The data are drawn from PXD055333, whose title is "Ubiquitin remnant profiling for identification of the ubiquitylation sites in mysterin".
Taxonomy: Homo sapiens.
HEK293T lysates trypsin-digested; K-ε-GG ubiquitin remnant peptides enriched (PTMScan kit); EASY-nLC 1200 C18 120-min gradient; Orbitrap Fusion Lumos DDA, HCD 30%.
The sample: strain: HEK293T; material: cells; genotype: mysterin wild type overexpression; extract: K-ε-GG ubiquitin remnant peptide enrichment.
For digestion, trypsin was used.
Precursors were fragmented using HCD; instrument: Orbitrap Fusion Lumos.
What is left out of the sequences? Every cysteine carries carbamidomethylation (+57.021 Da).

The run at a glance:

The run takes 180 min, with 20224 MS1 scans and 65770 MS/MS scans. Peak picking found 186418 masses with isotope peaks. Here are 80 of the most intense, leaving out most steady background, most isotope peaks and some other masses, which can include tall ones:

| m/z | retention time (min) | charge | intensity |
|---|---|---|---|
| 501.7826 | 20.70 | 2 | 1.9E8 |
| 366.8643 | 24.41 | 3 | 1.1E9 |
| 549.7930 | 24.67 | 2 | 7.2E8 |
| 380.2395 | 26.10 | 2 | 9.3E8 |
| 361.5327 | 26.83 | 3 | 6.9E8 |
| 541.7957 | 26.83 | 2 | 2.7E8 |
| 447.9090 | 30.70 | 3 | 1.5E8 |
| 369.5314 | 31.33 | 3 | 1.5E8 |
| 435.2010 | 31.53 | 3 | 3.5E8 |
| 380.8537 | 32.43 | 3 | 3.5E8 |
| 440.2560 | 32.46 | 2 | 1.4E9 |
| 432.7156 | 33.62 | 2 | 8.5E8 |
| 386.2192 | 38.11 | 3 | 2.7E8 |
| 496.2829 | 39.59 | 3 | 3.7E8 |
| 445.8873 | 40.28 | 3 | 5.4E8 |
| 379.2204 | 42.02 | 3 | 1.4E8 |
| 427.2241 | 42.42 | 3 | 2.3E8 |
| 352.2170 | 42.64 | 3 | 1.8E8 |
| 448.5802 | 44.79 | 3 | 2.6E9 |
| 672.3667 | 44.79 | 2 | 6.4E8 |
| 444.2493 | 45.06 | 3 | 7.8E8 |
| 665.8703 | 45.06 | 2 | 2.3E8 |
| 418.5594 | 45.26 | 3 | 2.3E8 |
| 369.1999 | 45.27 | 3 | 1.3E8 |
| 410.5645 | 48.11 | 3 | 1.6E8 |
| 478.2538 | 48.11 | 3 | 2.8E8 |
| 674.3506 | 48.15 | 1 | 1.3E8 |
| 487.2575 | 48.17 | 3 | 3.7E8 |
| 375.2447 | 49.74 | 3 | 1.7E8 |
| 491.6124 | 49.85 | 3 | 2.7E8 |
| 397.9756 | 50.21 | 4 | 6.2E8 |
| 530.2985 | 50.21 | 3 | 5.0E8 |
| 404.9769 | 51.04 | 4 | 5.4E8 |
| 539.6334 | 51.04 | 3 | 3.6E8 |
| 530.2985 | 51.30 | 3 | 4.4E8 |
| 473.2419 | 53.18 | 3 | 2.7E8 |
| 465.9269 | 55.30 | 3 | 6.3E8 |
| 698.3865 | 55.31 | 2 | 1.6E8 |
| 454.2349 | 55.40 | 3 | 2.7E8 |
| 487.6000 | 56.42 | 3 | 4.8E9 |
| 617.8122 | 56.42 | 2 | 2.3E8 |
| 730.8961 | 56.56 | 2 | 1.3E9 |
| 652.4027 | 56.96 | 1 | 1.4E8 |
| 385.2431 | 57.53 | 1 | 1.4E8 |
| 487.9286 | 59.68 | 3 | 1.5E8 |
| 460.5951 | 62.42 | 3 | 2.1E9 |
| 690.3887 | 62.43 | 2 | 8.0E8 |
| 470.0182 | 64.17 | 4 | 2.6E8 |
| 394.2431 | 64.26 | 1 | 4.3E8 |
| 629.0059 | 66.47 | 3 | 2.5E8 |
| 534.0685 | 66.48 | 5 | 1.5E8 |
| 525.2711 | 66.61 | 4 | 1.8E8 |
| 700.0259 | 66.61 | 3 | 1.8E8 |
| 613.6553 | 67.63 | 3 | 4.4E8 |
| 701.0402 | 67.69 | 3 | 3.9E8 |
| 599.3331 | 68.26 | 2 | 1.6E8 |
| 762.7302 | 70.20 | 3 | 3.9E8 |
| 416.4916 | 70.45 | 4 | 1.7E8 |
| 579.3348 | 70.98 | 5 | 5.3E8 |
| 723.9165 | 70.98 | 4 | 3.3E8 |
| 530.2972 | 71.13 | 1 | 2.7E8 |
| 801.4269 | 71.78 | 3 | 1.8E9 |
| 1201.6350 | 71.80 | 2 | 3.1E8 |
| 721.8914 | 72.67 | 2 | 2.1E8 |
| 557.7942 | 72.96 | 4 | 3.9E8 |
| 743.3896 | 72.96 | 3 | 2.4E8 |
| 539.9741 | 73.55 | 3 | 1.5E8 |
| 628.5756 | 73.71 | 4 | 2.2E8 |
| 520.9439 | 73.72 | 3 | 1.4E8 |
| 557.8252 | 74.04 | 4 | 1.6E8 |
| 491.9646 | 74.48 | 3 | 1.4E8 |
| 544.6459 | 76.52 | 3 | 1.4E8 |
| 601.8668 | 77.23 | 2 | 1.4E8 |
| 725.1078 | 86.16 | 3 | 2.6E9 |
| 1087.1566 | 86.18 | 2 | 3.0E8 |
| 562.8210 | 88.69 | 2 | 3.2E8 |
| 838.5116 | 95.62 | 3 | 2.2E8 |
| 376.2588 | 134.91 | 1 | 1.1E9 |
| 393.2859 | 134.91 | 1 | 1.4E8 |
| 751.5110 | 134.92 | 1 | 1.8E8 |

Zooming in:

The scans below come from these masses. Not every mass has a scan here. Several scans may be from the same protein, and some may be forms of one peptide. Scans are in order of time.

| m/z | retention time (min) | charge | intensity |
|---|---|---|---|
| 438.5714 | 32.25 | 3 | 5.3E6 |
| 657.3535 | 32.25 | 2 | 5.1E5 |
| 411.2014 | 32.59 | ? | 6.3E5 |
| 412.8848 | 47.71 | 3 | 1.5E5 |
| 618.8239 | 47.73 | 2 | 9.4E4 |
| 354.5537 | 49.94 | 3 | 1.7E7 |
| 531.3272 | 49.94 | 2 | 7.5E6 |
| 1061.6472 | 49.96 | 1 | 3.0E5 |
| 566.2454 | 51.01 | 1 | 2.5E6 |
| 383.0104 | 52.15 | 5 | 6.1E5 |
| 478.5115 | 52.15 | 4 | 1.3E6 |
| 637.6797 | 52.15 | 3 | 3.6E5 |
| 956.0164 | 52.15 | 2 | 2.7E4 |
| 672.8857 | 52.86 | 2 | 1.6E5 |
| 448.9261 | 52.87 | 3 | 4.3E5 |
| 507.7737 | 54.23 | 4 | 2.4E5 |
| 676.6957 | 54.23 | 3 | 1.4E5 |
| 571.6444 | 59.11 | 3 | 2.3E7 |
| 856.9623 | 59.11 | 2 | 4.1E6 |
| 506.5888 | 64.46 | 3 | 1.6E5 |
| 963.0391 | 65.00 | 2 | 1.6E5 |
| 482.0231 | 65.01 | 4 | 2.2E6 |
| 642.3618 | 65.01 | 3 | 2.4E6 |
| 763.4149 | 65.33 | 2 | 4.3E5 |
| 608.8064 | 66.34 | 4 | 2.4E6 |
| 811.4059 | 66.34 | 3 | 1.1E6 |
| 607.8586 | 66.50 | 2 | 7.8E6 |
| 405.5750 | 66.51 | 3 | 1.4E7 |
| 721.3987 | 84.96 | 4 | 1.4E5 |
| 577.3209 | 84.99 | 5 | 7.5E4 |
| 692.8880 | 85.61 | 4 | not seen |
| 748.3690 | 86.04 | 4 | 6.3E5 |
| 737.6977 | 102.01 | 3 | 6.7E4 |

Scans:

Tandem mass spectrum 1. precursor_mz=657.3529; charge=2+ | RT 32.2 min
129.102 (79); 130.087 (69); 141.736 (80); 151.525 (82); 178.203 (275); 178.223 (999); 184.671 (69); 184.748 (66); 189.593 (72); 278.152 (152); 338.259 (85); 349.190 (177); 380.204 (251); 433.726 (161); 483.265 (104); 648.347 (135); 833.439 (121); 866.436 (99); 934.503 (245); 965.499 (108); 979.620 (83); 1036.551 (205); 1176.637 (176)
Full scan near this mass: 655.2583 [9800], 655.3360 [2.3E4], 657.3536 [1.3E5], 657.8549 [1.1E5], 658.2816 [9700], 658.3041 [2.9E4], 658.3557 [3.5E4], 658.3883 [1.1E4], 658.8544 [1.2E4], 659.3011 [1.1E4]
Top candidate: HK[+114.0429]TTGQVVAMK
Reliability: 99%
Protein: Cyclin-dependent kinase 1 (CDK1, P06493)
Matched peaks: b2 at 380.204; y9 at 934.503; b9 at 1036.551; y3 at 349.190; y10 at 1176.637; b7++ at 433.726; y2 at 278.152; p-H2O++ at 648.347; y8 at 833.439; b8 at 965.499; b8++ at 483.265; b7 at 866.436; y1-H2O at 129.102; y1-NH3 at 130.087

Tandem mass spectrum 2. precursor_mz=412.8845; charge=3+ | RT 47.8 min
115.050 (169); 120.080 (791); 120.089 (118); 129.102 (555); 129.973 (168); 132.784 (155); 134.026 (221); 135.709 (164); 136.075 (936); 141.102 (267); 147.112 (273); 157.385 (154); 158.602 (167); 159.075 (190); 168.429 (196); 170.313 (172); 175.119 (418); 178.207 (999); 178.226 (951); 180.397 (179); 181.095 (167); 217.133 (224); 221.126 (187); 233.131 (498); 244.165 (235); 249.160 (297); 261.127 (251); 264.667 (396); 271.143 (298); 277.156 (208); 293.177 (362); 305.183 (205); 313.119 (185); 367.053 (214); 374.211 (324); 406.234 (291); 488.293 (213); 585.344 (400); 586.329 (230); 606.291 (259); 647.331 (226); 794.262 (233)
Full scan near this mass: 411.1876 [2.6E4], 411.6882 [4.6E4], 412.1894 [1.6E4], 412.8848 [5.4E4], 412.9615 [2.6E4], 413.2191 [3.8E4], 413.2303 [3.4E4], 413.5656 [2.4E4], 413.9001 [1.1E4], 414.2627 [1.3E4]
Top candidate: M[+15.9949]LIYDPAK[+114.0429]R
Reliability: 95%
Protein: Cyclin-dependent kinase 1 (CDK1, P06493)
Matched peaks: imm Y at 136.075; a2 at 233.131; y1 at 175.119; y4 at 585.344; y4++ at 293.177; b3 at 374.211; b2 at 261.127; y3 at 488.293

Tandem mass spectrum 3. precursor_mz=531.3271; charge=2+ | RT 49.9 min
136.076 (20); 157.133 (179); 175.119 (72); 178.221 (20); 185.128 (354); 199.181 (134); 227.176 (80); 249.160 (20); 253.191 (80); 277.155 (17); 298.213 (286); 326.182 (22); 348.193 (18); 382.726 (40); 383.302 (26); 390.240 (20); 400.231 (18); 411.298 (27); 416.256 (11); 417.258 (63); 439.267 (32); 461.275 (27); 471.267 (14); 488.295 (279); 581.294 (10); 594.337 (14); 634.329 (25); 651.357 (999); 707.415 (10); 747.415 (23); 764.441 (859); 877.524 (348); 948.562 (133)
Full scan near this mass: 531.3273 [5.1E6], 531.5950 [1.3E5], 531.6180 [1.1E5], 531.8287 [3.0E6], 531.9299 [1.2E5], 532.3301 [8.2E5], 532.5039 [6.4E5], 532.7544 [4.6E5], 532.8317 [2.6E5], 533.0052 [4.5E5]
Top candidate: LAILYAK[+114.0429]R
Reliability: 99%
Protein: Hsc70-interacting protein (ST13, P50502) (or a close relative)
Matched peaks: y4 at 651.357; y5 at 764.441; b2 at 185.128; y6 at 877.524; b3 at 298.213; y3 at 488.295; a2 at 157.133; IL-CO internal at 199.181; y7 at 948.562; IL internal at 227.176; y1 at 175.119; y2 at 417.258; y5++ at 382.726; y6++ at 439.267; b4 at 411.298; AILY internal at 461.275; a4 at 383.302; y4-NH3 at 634.329; y5-NH3 at 747.415; y4++ at 326.182; ILY internal at 390.240; LY-CO internal at 249.160; imm Y at 136.076; LYA internal at 348.193; y2-NH3 at 400.231; LY internal at 277.155; y3-NH3 at 471.267

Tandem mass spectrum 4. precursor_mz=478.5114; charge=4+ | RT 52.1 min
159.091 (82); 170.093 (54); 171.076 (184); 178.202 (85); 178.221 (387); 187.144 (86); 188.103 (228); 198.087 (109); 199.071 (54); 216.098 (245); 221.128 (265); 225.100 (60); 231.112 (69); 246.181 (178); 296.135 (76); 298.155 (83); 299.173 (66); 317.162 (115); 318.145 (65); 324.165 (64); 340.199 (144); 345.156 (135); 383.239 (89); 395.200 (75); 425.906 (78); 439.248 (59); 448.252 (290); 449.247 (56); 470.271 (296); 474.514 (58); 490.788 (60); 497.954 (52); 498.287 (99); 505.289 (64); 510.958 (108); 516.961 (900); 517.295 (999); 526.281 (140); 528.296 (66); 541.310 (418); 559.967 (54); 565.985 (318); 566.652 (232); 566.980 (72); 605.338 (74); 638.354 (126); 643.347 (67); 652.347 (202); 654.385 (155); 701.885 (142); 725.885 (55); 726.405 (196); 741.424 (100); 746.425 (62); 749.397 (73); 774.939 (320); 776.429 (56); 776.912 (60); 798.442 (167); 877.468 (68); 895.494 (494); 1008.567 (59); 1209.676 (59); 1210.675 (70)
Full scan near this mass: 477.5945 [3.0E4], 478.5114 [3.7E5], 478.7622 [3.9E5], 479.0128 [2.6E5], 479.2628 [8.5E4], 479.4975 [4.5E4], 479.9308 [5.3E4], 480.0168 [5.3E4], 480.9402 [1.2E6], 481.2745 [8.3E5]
Top candidate: NTFPK[+114.0429]WKPGSLASHVK
Reliability: 98%
Protein: Cyclin-dependent kinase 1 (CDK1, P06493)
Matched peaks: y13+++ isotope at 517.295; y13+++ at 516.961; y9 at 895.494; y5 at 541.310; y13++ at 774.939; y14+++ at 565.985; y4 at 470.271; y9++ at 448.252; b2 at 216.098; a2 at 188.103; y12++ at 726.405; y2 at 246.181; y8 at 798.442; y6 at 654.385; PK[+114.0429] internal at 340.199; b3-H2O at 345.156; b2-H2O at 198.087; y7 at 741.424; y3 at 383.239; imm W at 159.091; ASH internal at 296.135; ASHV internal at 395.200; y11++ at 605.338; y11 isotope at 1210.675; y9+++ at 299.173; SHV internal at 324.165; SH internal at 225.100; y9-H2O++ at 439.248; y11 at 1209.676; b2-NH3 at 199.071

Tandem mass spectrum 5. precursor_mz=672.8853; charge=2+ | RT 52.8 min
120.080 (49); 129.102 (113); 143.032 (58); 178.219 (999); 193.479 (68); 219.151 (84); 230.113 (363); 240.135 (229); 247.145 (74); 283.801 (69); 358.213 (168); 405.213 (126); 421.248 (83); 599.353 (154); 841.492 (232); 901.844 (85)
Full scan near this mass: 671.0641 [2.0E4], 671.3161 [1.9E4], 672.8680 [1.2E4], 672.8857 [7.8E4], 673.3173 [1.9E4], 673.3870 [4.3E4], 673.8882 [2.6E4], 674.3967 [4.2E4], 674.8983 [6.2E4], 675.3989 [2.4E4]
Top candidate: ASVFVK[+114.0429]LQKPN
Reliability: 99%
Protein: Hsc70-interacting protein (ST13, P50502) (or a close relative)
Matched peaks: y2 at 230.113; y6 at 841.492; b3-H2O at 240.135; y3 at 358.213; y5 at 599.353; b4 at 405.213; VF-CO internal at 219.151; y6++ at 421.248; VF internal at 247.145; imm F at 120.080

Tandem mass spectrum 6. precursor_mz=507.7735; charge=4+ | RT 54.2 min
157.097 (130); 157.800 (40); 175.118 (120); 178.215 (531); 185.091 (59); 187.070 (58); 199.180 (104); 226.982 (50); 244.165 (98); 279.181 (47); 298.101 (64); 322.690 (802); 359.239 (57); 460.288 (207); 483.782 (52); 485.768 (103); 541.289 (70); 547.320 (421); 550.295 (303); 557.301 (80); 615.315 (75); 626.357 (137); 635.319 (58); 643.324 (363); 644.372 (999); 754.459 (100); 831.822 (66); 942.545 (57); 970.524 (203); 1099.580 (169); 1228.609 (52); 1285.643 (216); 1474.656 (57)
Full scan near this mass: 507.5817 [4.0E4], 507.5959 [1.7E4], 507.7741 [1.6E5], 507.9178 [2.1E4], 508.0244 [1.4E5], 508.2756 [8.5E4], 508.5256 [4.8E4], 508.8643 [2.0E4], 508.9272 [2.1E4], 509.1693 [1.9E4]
Top candidate: K[+114.0429]IRLESEEEGVPSTAIR
Reliability: 99%
Protein: Cyclin-dependent kinase 1 (CDK1, P06493)
Matched peaks: y6 at 644.372; y6++ at 322.690; y5 at 547.320; b10++ at 643.324; b8++ at 550.295; b10 at 1285.643; y4 at 460.288; b7 at 970.524; b8 at 1099.580; y6-H2O at 626.357; GV internal at 157.097; y1 at 175.118; b7++ at 485.768; b5 at 754.459; b8-H2O++ at 541.289; PS internal at 185.091; EG internal at 187.070; y3 at 359.239; b9 at 1228.609

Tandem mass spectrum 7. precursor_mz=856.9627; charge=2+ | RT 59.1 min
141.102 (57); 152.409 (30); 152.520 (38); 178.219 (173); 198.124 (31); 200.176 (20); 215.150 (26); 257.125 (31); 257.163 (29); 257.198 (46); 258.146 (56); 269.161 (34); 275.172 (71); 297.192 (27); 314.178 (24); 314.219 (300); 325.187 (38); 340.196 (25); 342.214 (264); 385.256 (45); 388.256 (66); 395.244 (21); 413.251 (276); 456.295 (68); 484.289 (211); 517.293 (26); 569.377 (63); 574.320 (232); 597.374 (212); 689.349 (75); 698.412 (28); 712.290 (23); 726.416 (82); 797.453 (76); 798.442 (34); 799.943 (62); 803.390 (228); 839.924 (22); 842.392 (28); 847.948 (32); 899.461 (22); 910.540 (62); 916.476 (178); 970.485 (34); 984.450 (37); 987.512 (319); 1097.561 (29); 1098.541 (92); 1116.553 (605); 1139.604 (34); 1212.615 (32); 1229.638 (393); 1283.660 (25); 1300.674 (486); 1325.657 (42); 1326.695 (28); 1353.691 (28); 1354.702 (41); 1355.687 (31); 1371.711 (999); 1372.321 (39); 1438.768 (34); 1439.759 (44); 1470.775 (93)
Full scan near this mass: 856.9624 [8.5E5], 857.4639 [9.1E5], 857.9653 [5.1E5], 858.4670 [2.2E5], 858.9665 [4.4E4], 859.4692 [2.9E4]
Top candidate: K[+114.0429]VAAIEALNDGELQK
Reliability: 99%
Protein: Hsc70-interacting protein (ST13, P50502) (or a close relative)
Matched peaks: y13 at 1371.711; y10 at 1116.553; y12 at 1300.674; y11 at 1229.638; y9 at 987.512; a2 at 314.219; b3 at 413.251; b2 at 342.214; y5 at 574.320; y7 at 803.390; b5 at 597.374; b4 at 484.289; y8 at 916.476; y14 at 1470.775; y10-H2O at 1098.541; b6 at 726.416; b7 at 797.453; y6 at 689.349; y2 at 275.172; a4 at 456.295; y3 at 388.256; a5 at 569.377; b8 at 910.540; y2-NH3 at 258.146; a3 at 385.256; b13 isotope at 1439.759; y13-H2O isotope at 1354.702; b2-NH3 at 325.187; y9-NH3 at 970.485; b13 at 1438.768; b10 at 1139.604; y11-NH3 at 1212.615; y2-H2O at 257.163; y13-H2O at 1353.691; a1 at 215.150; y12-NH3 at 1283.660; b3-H2O at 395.244

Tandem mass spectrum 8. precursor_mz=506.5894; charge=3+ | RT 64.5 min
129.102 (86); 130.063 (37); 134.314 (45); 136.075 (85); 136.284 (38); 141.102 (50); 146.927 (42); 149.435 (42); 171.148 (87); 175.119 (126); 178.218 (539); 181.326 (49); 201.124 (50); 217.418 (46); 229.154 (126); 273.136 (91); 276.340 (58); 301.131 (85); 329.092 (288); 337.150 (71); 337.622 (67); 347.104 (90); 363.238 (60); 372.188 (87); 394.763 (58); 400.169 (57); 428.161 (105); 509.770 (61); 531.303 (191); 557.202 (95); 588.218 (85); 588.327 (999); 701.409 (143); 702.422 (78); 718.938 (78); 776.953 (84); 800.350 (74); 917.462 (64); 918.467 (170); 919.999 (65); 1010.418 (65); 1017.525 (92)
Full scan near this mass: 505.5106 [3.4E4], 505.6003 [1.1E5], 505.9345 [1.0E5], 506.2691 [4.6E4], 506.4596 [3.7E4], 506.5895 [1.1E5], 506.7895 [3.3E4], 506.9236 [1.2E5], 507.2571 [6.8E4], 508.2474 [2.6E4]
Top candidate: EGCVEK[+114.0429]IGGWLR
Reliability: 90%
Protein: CD63 antigen (CD63, P08962)
Matched peaks: y5 at 588.327; b3-H2O at 329.092; y4 at 531.303; y6 at 701.409; y1 at 175.119; b4-H2O at 428.161; b5-H2O at 557.202; b3 at 347.104; EK[+114.0429] internal at 372.188; GGW internal at 301.131; b6-H2O++ at 400.169

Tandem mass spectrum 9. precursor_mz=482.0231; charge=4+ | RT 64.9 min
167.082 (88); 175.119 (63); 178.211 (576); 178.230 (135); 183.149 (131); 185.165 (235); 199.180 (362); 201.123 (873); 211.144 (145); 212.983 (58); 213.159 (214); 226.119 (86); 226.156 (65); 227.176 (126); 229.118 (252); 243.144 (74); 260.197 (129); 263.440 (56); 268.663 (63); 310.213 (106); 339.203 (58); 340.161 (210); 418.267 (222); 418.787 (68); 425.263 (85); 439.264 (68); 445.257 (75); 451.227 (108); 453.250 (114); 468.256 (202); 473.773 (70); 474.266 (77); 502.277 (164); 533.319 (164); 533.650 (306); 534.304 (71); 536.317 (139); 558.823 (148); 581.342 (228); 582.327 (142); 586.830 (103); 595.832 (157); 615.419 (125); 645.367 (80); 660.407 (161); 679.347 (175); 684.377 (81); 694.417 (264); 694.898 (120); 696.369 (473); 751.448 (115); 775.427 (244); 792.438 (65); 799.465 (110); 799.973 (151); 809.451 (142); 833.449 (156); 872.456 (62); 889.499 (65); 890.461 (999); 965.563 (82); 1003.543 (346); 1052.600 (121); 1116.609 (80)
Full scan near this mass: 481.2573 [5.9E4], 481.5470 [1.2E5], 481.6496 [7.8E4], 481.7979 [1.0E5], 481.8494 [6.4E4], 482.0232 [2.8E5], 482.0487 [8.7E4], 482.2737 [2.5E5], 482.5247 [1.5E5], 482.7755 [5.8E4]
Top candidate: DLKPQNLLIDDK[+114.0429]GTIK
Reliability: 99%
Protein: Cyclin-dependent kinase 1 (CDK1, P06493)
Matched peaks: y7 at 890.461; a2 at 201.123; b6 at 696.369; LL-CO internal at 199.180; y8 at 1003.543; b2 at 229.118; y6 at 775.427; y4 at 418.267; PQN internal at 340.161; KPQN internal at 468.256; b6-NH3 at 679.347; y8++ at 502.277; y5 at 660.407; b14++ at 833.449; y9++ at 558.823; b7 at 809.451; b5 at 582.327; y2 at 260.197; LL internal at 227.176; PQNL internal at 453.250; PQ internal at 226.119; KP internal at 226.156; b7-NH3 at 792.438; y7-H2O at 872.456; b3-H2O at 339.203

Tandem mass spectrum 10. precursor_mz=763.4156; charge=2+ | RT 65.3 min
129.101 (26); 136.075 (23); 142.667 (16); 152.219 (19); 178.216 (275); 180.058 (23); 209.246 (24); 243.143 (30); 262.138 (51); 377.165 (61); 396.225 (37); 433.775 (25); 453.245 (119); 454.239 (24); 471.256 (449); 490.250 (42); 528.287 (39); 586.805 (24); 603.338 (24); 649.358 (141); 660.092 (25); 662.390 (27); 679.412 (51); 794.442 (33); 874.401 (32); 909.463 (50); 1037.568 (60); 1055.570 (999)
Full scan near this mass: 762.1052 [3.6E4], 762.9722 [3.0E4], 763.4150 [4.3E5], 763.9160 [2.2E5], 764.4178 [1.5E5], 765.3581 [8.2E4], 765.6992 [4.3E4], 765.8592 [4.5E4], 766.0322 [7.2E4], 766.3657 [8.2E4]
Top candidate: DLK[+114.0429]PQNLLIDDK
Reliability: 99%
Protein: Cyclin-dependent kinase 1 (CDK1, P06493)
Matched peaks: y9 at 1055.570; b3 at 471.256; y10++ at 649.358; b3-H2O at 453.245; y3 at 377.165; y9-H2O at 1037.568; PQNLLI internal at 679.412; y2 at 262.138; y4 at 490.250; y9++ at 528.287; y1-H2O at 129.101; y5 at 603.338

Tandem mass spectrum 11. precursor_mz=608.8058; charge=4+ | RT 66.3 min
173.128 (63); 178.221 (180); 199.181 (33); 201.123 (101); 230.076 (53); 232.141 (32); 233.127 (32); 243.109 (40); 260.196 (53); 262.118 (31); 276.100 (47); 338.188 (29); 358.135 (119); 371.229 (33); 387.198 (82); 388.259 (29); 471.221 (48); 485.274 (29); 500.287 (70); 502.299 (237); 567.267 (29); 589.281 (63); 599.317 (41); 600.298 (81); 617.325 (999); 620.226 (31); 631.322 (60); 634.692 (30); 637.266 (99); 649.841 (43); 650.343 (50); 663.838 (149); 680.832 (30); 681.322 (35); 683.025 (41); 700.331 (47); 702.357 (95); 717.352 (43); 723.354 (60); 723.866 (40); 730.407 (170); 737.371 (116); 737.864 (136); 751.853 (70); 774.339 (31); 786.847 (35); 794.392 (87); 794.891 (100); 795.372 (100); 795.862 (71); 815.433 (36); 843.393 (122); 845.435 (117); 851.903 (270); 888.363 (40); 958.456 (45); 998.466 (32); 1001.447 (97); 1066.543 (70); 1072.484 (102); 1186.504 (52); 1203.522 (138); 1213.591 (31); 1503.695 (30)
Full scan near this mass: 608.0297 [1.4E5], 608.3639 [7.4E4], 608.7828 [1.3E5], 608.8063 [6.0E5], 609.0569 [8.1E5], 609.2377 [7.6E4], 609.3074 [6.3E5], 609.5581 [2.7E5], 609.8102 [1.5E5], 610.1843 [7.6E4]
Top candidate: ISGK[+114.0429]MALNHPYFNDLDNQIK
Reliability: 99%
Protein: Cyclin-dependent kinase 1 (CDK1, P06493)
Matched peaks: y5 at 617.325; b14++ at 851.903; y4 at 502.299; y6 at 730.407; b11++ at 663.838; b14-NH3++ at 843.393; DNQ internal at 358.135; y7 at 845.435; b12++ at 737.371; b2 at 201.123; b13++ isotope at 794.891; b6 at 702.357; b13++ at 794.392; SGK[+114.0429] internal at 387.198; y5-NH3 at 600.298; b4 at 500.287; b9 at 1066.543; a2 at 173.128; b5 at 631.322; ND internal at 230.076; y2 at 260.196; LDNQ internal at 471.221; y16-NH3++ at 958.456; y5-H2O at 599.317; NQ internal at 243.109; b7 at 815.433; y3-NH3 at 371.229; FN internal at 262.118; y12 at 1503.695; y3 at 388.259; y4-NH3 at 485.274

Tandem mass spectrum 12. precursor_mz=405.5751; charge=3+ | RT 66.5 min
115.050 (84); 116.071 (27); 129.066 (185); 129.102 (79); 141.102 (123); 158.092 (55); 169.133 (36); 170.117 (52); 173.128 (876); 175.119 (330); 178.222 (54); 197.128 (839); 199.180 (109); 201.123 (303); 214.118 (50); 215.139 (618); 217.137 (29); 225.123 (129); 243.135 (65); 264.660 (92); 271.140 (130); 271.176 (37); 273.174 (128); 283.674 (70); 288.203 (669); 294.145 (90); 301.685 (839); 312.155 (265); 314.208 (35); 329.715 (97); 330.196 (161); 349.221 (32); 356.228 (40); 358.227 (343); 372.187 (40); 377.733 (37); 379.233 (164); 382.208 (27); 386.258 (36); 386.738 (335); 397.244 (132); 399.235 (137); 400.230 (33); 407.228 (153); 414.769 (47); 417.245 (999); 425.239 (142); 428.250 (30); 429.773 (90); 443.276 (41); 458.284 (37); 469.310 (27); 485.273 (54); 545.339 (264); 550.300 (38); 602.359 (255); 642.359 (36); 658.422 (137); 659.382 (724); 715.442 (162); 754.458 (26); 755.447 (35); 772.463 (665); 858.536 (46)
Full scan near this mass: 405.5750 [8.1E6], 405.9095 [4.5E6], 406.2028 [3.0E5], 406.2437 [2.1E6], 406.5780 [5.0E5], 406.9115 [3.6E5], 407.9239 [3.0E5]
Top candidate: EISLLK[+114.0429]ELR
Reliability: 99%
Protein: Cyclin-dependent kinase 1 (CDK1, P06493)
Matched peaks: y3 at 417.245; IS-CO internal at 173.128; y4 at 659.382; y2 at 288.203; y5 at 772.463; a2 at 215.139; y5++ at 386.738; y1 at 175.119; IS internal at 201.123; b3-H2O at 312.155; y4++ at 330.196; b4-H2O at 425.239; y3-H2O at 399.235; b2-H2O at 225.123; b2 at 243.135; y1-NH3 at 158.092; LK[+114.0429]E internal at 485.273; y6++ at 443.276; LK[+114.0429] internal at 356.228; K[+114.0429]E internal at 372.187; y2-NH3 at 271.176; y5-H2O++ at 377.733; y4-NH3 at 642.359; y5-NH3 at 755.447; ISL internal at 314.208; LLK[+114.0429] internal at 469.310; y5-H2O at 754.458

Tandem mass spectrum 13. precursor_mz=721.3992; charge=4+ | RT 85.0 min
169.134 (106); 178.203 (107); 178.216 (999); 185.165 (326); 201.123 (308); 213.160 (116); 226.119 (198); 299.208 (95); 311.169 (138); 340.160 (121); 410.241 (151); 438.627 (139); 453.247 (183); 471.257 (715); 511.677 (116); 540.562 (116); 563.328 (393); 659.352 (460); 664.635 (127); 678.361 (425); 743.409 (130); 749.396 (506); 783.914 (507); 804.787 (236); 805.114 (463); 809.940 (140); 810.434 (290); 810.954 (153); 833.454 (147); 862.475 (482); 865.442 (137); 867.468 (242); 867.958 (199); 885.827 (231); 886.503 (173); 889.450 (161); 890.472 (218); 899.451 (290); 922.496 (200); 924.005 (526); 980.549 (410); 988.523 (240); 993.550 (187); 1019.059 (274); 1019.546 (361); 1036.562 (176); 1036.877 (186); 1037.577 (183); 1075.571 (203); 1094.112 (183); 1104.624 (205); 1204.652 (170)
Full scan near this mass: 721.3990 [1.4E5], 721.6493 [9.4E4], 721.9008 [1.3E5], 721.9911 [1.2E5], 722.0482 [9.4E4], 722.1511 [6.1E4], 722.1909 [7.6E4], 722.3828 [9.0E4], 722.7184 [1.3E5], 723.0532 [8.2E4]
Top candidate: DLK[+114.0429]PQNLLIDDKGTIK[+114.0429]LADFGLAR
Reliability: 85%
Other possibilities: DLK[+114.0429]PQNLLIDDK[+114.0429]GTIKLADFGLAR [5%]
The peaks do not settle the modification site.
Protein: Cyclin-dependent kinase 1 (CDK1, P06493)
Matched peaks (best match): b3 at 471.257; y16++ at 924.005; y7 at 749.396; y8 at 862.475; y21+++ isotope at 805.114; y6 at 678.361; y17++ at 980.549; y5 at 563.328; b8-NH3 at 1019.546; a2 at 201.123; y15++ at 867.468; y21+++ at 804.787; y9 at 1104.624; PQ internal at 226.119; y19++ at 1094.112; b3-H2O at 453.247; b8 at 1036.562; b14++ at 833.454; y14++ at 809.940; PQN internal at 340.160

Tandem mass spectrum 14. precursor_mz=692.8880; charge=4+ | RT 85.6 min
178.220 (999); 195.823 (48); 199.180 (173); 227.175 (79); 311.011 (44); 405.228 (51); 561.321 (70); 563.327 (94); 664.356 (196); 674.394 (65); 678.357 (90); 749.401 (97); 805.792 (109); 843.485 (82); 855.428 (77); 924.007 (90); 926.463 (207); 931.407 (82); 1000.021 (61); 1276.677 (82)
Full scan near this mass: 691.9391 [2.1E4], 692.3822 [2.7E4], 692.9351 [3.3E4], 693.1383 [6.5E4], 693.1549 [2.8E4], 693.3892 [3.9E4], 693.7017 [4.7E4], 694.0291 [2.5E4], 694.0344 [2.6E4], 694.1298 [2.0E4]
Top candidate: DLKPQNLLIDDK[+114.0429]GTIKLADFGLAR
Reliability: 30%
Other possibilities: DLKPQNLLIDDKGTIK[+114.0429]LADFGLAR [25%]
The peaks do not settle the modification site.
Protein: Cyclin-dependent kinase 1 (CDK1, P06493), if the peptide is right
Matched peaks (best match): y7 at 749.401; y5 at 563.327; y6 at 678.357; y16++ at 924.007; b7++ at 405.228

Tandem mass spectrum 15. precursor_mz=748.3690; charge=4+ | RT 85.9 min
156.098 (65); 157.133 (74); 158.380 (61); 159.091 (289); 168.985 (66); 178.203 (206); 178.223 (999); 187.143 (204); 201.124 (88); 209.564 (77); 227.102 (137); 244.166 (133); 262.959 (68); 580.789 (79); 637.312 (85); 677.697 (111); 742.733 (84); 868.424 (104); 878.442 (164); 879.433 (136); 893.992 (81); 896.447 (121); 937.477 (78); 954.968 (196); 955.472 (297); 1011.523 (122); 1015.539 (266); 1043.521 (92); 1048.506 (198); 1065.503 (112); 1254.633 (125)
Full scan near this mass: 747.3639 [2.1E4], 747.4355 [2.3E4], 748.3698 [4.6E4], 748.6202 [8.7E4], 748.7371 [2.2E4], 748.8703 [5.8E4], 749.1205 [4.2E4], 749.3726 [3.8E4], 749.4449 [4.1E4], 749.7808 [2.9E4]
Top candidate: ALGTPNNEVWPEVESLQDYK[+114.0429]NTFPK
Reliability: 60%
Protein: Cyclin-dependent kinase 1 (CDK1, P06493), if the peptide is right
Matched peaks: y15++ isotope at 955.472; imm W at 159.091; y15++ at 954.968; b9-H2O at 878.442; b9-NH3 at 879.433; y2 at 244.166; y7 at 1011.523; b9 at 896.447; b10-NH3 at 1065.503; a2 at 157.133

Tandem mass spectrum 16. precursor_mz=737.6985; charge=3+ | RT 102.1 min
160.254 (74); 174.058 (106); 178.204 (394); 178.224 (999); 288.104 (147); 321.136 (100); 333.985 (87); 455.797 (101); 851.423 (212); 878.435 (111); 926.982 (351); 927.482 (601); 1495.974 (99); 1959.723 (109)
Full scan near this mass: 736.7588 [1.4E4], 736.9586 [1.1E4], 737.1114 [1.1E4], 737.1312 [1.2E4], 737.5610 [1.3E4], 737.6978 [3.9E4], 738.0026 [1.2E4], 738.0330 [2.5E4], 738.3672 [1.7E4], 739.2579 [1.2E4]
Top candidate: [+42.0106]-MNAPPAFESFLLFEGEK[+114.0429]K
Reliability: 75%
Other possibilities: [+42.0106]-MNAPPAFESFLLFEGEKK[+114.0429] [15%]
The peaks do not settle the modification site.
Protein: DNA-directed RNA polymerase II subunit RPB11-a (POLR2J, P52435)
Matched peaks (best match): y15++ isotope at 927.482; y15++ at 926.982; y6 at 851.423; b2 at 288.104; y14++ at 878.435; b1 at 174.058

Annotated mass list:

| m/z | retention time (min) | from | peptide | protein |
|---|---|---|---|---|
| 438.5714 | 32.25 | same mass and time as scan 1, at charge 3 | HK[+114.0429]TTGQVVAMK | CDK1 |
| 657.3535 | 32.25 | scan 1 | HK[+114.0429]TTGQVVAMK | CDK1 |
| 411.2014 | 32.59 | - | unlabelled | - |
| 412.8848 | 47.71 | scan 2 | M[+15.9949]LIYDPAK[+114.0429]R | CDK1 |
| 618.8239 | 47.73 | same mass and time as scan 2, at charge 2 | M[+15.9949]LIYDPAK[+114.0429]R | CDK1 |
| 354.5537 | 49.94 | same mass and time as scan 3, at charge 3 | LAILYAK[+114.0429]R | ST13 (or a close relative) |
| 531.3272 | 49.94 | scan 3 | LAILYAK[+114.0429]R | ST13 (or a close relative) |
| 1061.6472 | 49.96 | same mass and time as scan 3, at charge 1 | LAILYAK[+114.0429]R | ST13 (or a close relative) |
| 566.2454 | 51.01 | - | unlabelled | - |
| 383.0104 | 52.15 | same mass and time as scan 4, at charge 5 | NTFPK[+114.0429]WKPGSLASHVK | CDK1 |
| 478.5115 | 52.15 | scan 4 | NTFPK[+114.0429]WKPGSLASHVK | CDK1 |
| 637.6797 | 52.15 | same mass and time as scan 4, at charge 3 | NTFPK[+114.0429]WKPGSLASHVK | CDK1 |
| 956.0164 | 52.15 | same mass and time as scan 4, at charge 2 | NTFPK[+114.0429]WKPGSLASHVK | CDK1 |
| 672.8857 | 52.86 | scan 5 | ASVFVK[+114.0429]LQKPN | ST13 (or a close relative) |
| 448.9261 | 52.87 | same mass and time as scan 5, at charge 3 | ASVFVK[+114.0429]LQKPN | ST13 (or a close relative) |
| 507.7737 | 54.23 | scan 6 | K[+114.0429]IRLESEEEGVPSTAIR | CDK1 |
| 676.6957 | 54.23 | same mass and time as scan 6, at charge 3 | K[+114.0429]IRLESEEEGVPSTAIR | CDK1 |
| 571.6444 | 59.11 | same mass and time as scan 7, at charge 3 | K[+114.0429]VAAIEALNDGELQK | ST13 (or a close relative) |
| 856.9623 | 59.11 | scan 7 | K[+114.0429]VAAIEALNDGELQK | ST13 (or a close relative) |
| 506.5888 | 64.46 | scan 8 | EGCVEK[+114.0429]IGGWLR | CD63 |
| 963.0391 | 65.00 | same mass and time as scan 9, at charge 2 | DLKPQNLLIDDK[+114.0429]GTIK | CDK1 |
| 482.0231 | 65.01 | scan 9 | DLKPQNLLIDDK[+114.0429]GTIK | CDK1 |
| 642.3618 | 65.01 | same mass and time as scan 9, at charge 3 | DLKPQNLLIDDK[+114.0429]GTIK | CDK1 |
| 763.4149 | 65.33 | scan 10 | DLK[+114.0429]PQNLLIDDK | CDK1 |
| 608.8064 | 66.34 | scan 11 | ISGK[+114.0429]MALNHPYFNDLDNQIK | CDK1 |
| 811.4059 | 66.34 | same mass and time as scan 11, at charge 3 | ISGK[+114.0429]MALNHPYFNDLDNQIK | CDK1 |
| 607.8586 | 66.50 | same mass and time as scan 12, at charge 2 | EISLLK[+114.0429]ELR | CDK1 |
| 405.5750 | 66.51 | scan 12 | EISLLK[+114.0429]ELR | CDK1 |
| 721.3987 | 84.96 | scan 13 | DLK[+114.0429]PQNLLIDDKGTIK[+114.0429]LADFGLAR (site uncertain) | CDK1 |
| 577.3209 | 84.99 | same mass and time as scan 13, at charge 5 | DLK[+114.0429]PQNLLIDDKGTIK[+114.0429]LADFGLAR (site uncertain) | CDK1 |
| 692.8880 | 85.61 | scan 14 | DLKPQNLLIDDK[+114.0429]GTIKLADFGLAR (only a guess) | CDK1, if the peptide is right |
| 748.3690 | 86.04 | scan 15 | ALGTPNNEVWPEVESLQDYK[+114.0429]NTFPK (uncertain) | CDK1, if the peptide is right |
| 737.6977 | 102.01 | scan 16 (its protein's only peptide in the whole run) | [+42.0106]-MNAPPAFESFLLFEGEK[+114.0429]K (site uncertain) | POLR2J (rests on one peptide) |

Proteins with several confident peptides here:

- Scans 1, 2, 4, 6, 9, 10, 11, 12 and 13: 9 peptides of Cyclin-dependent kinase 1 (CDK1, P06493). These scans cover residues 23-59, 128-151, 239-254 and 267-295 of its 297 residues. Scans 14 and 15 may belong here too.
- Scans 3, 5 and 7: 3 peptides of Hsc70-interacting protein (ST13, P50502). These scans cover residues 118-132 and 147-165 of its 369 residues. Each could also come from a close relative.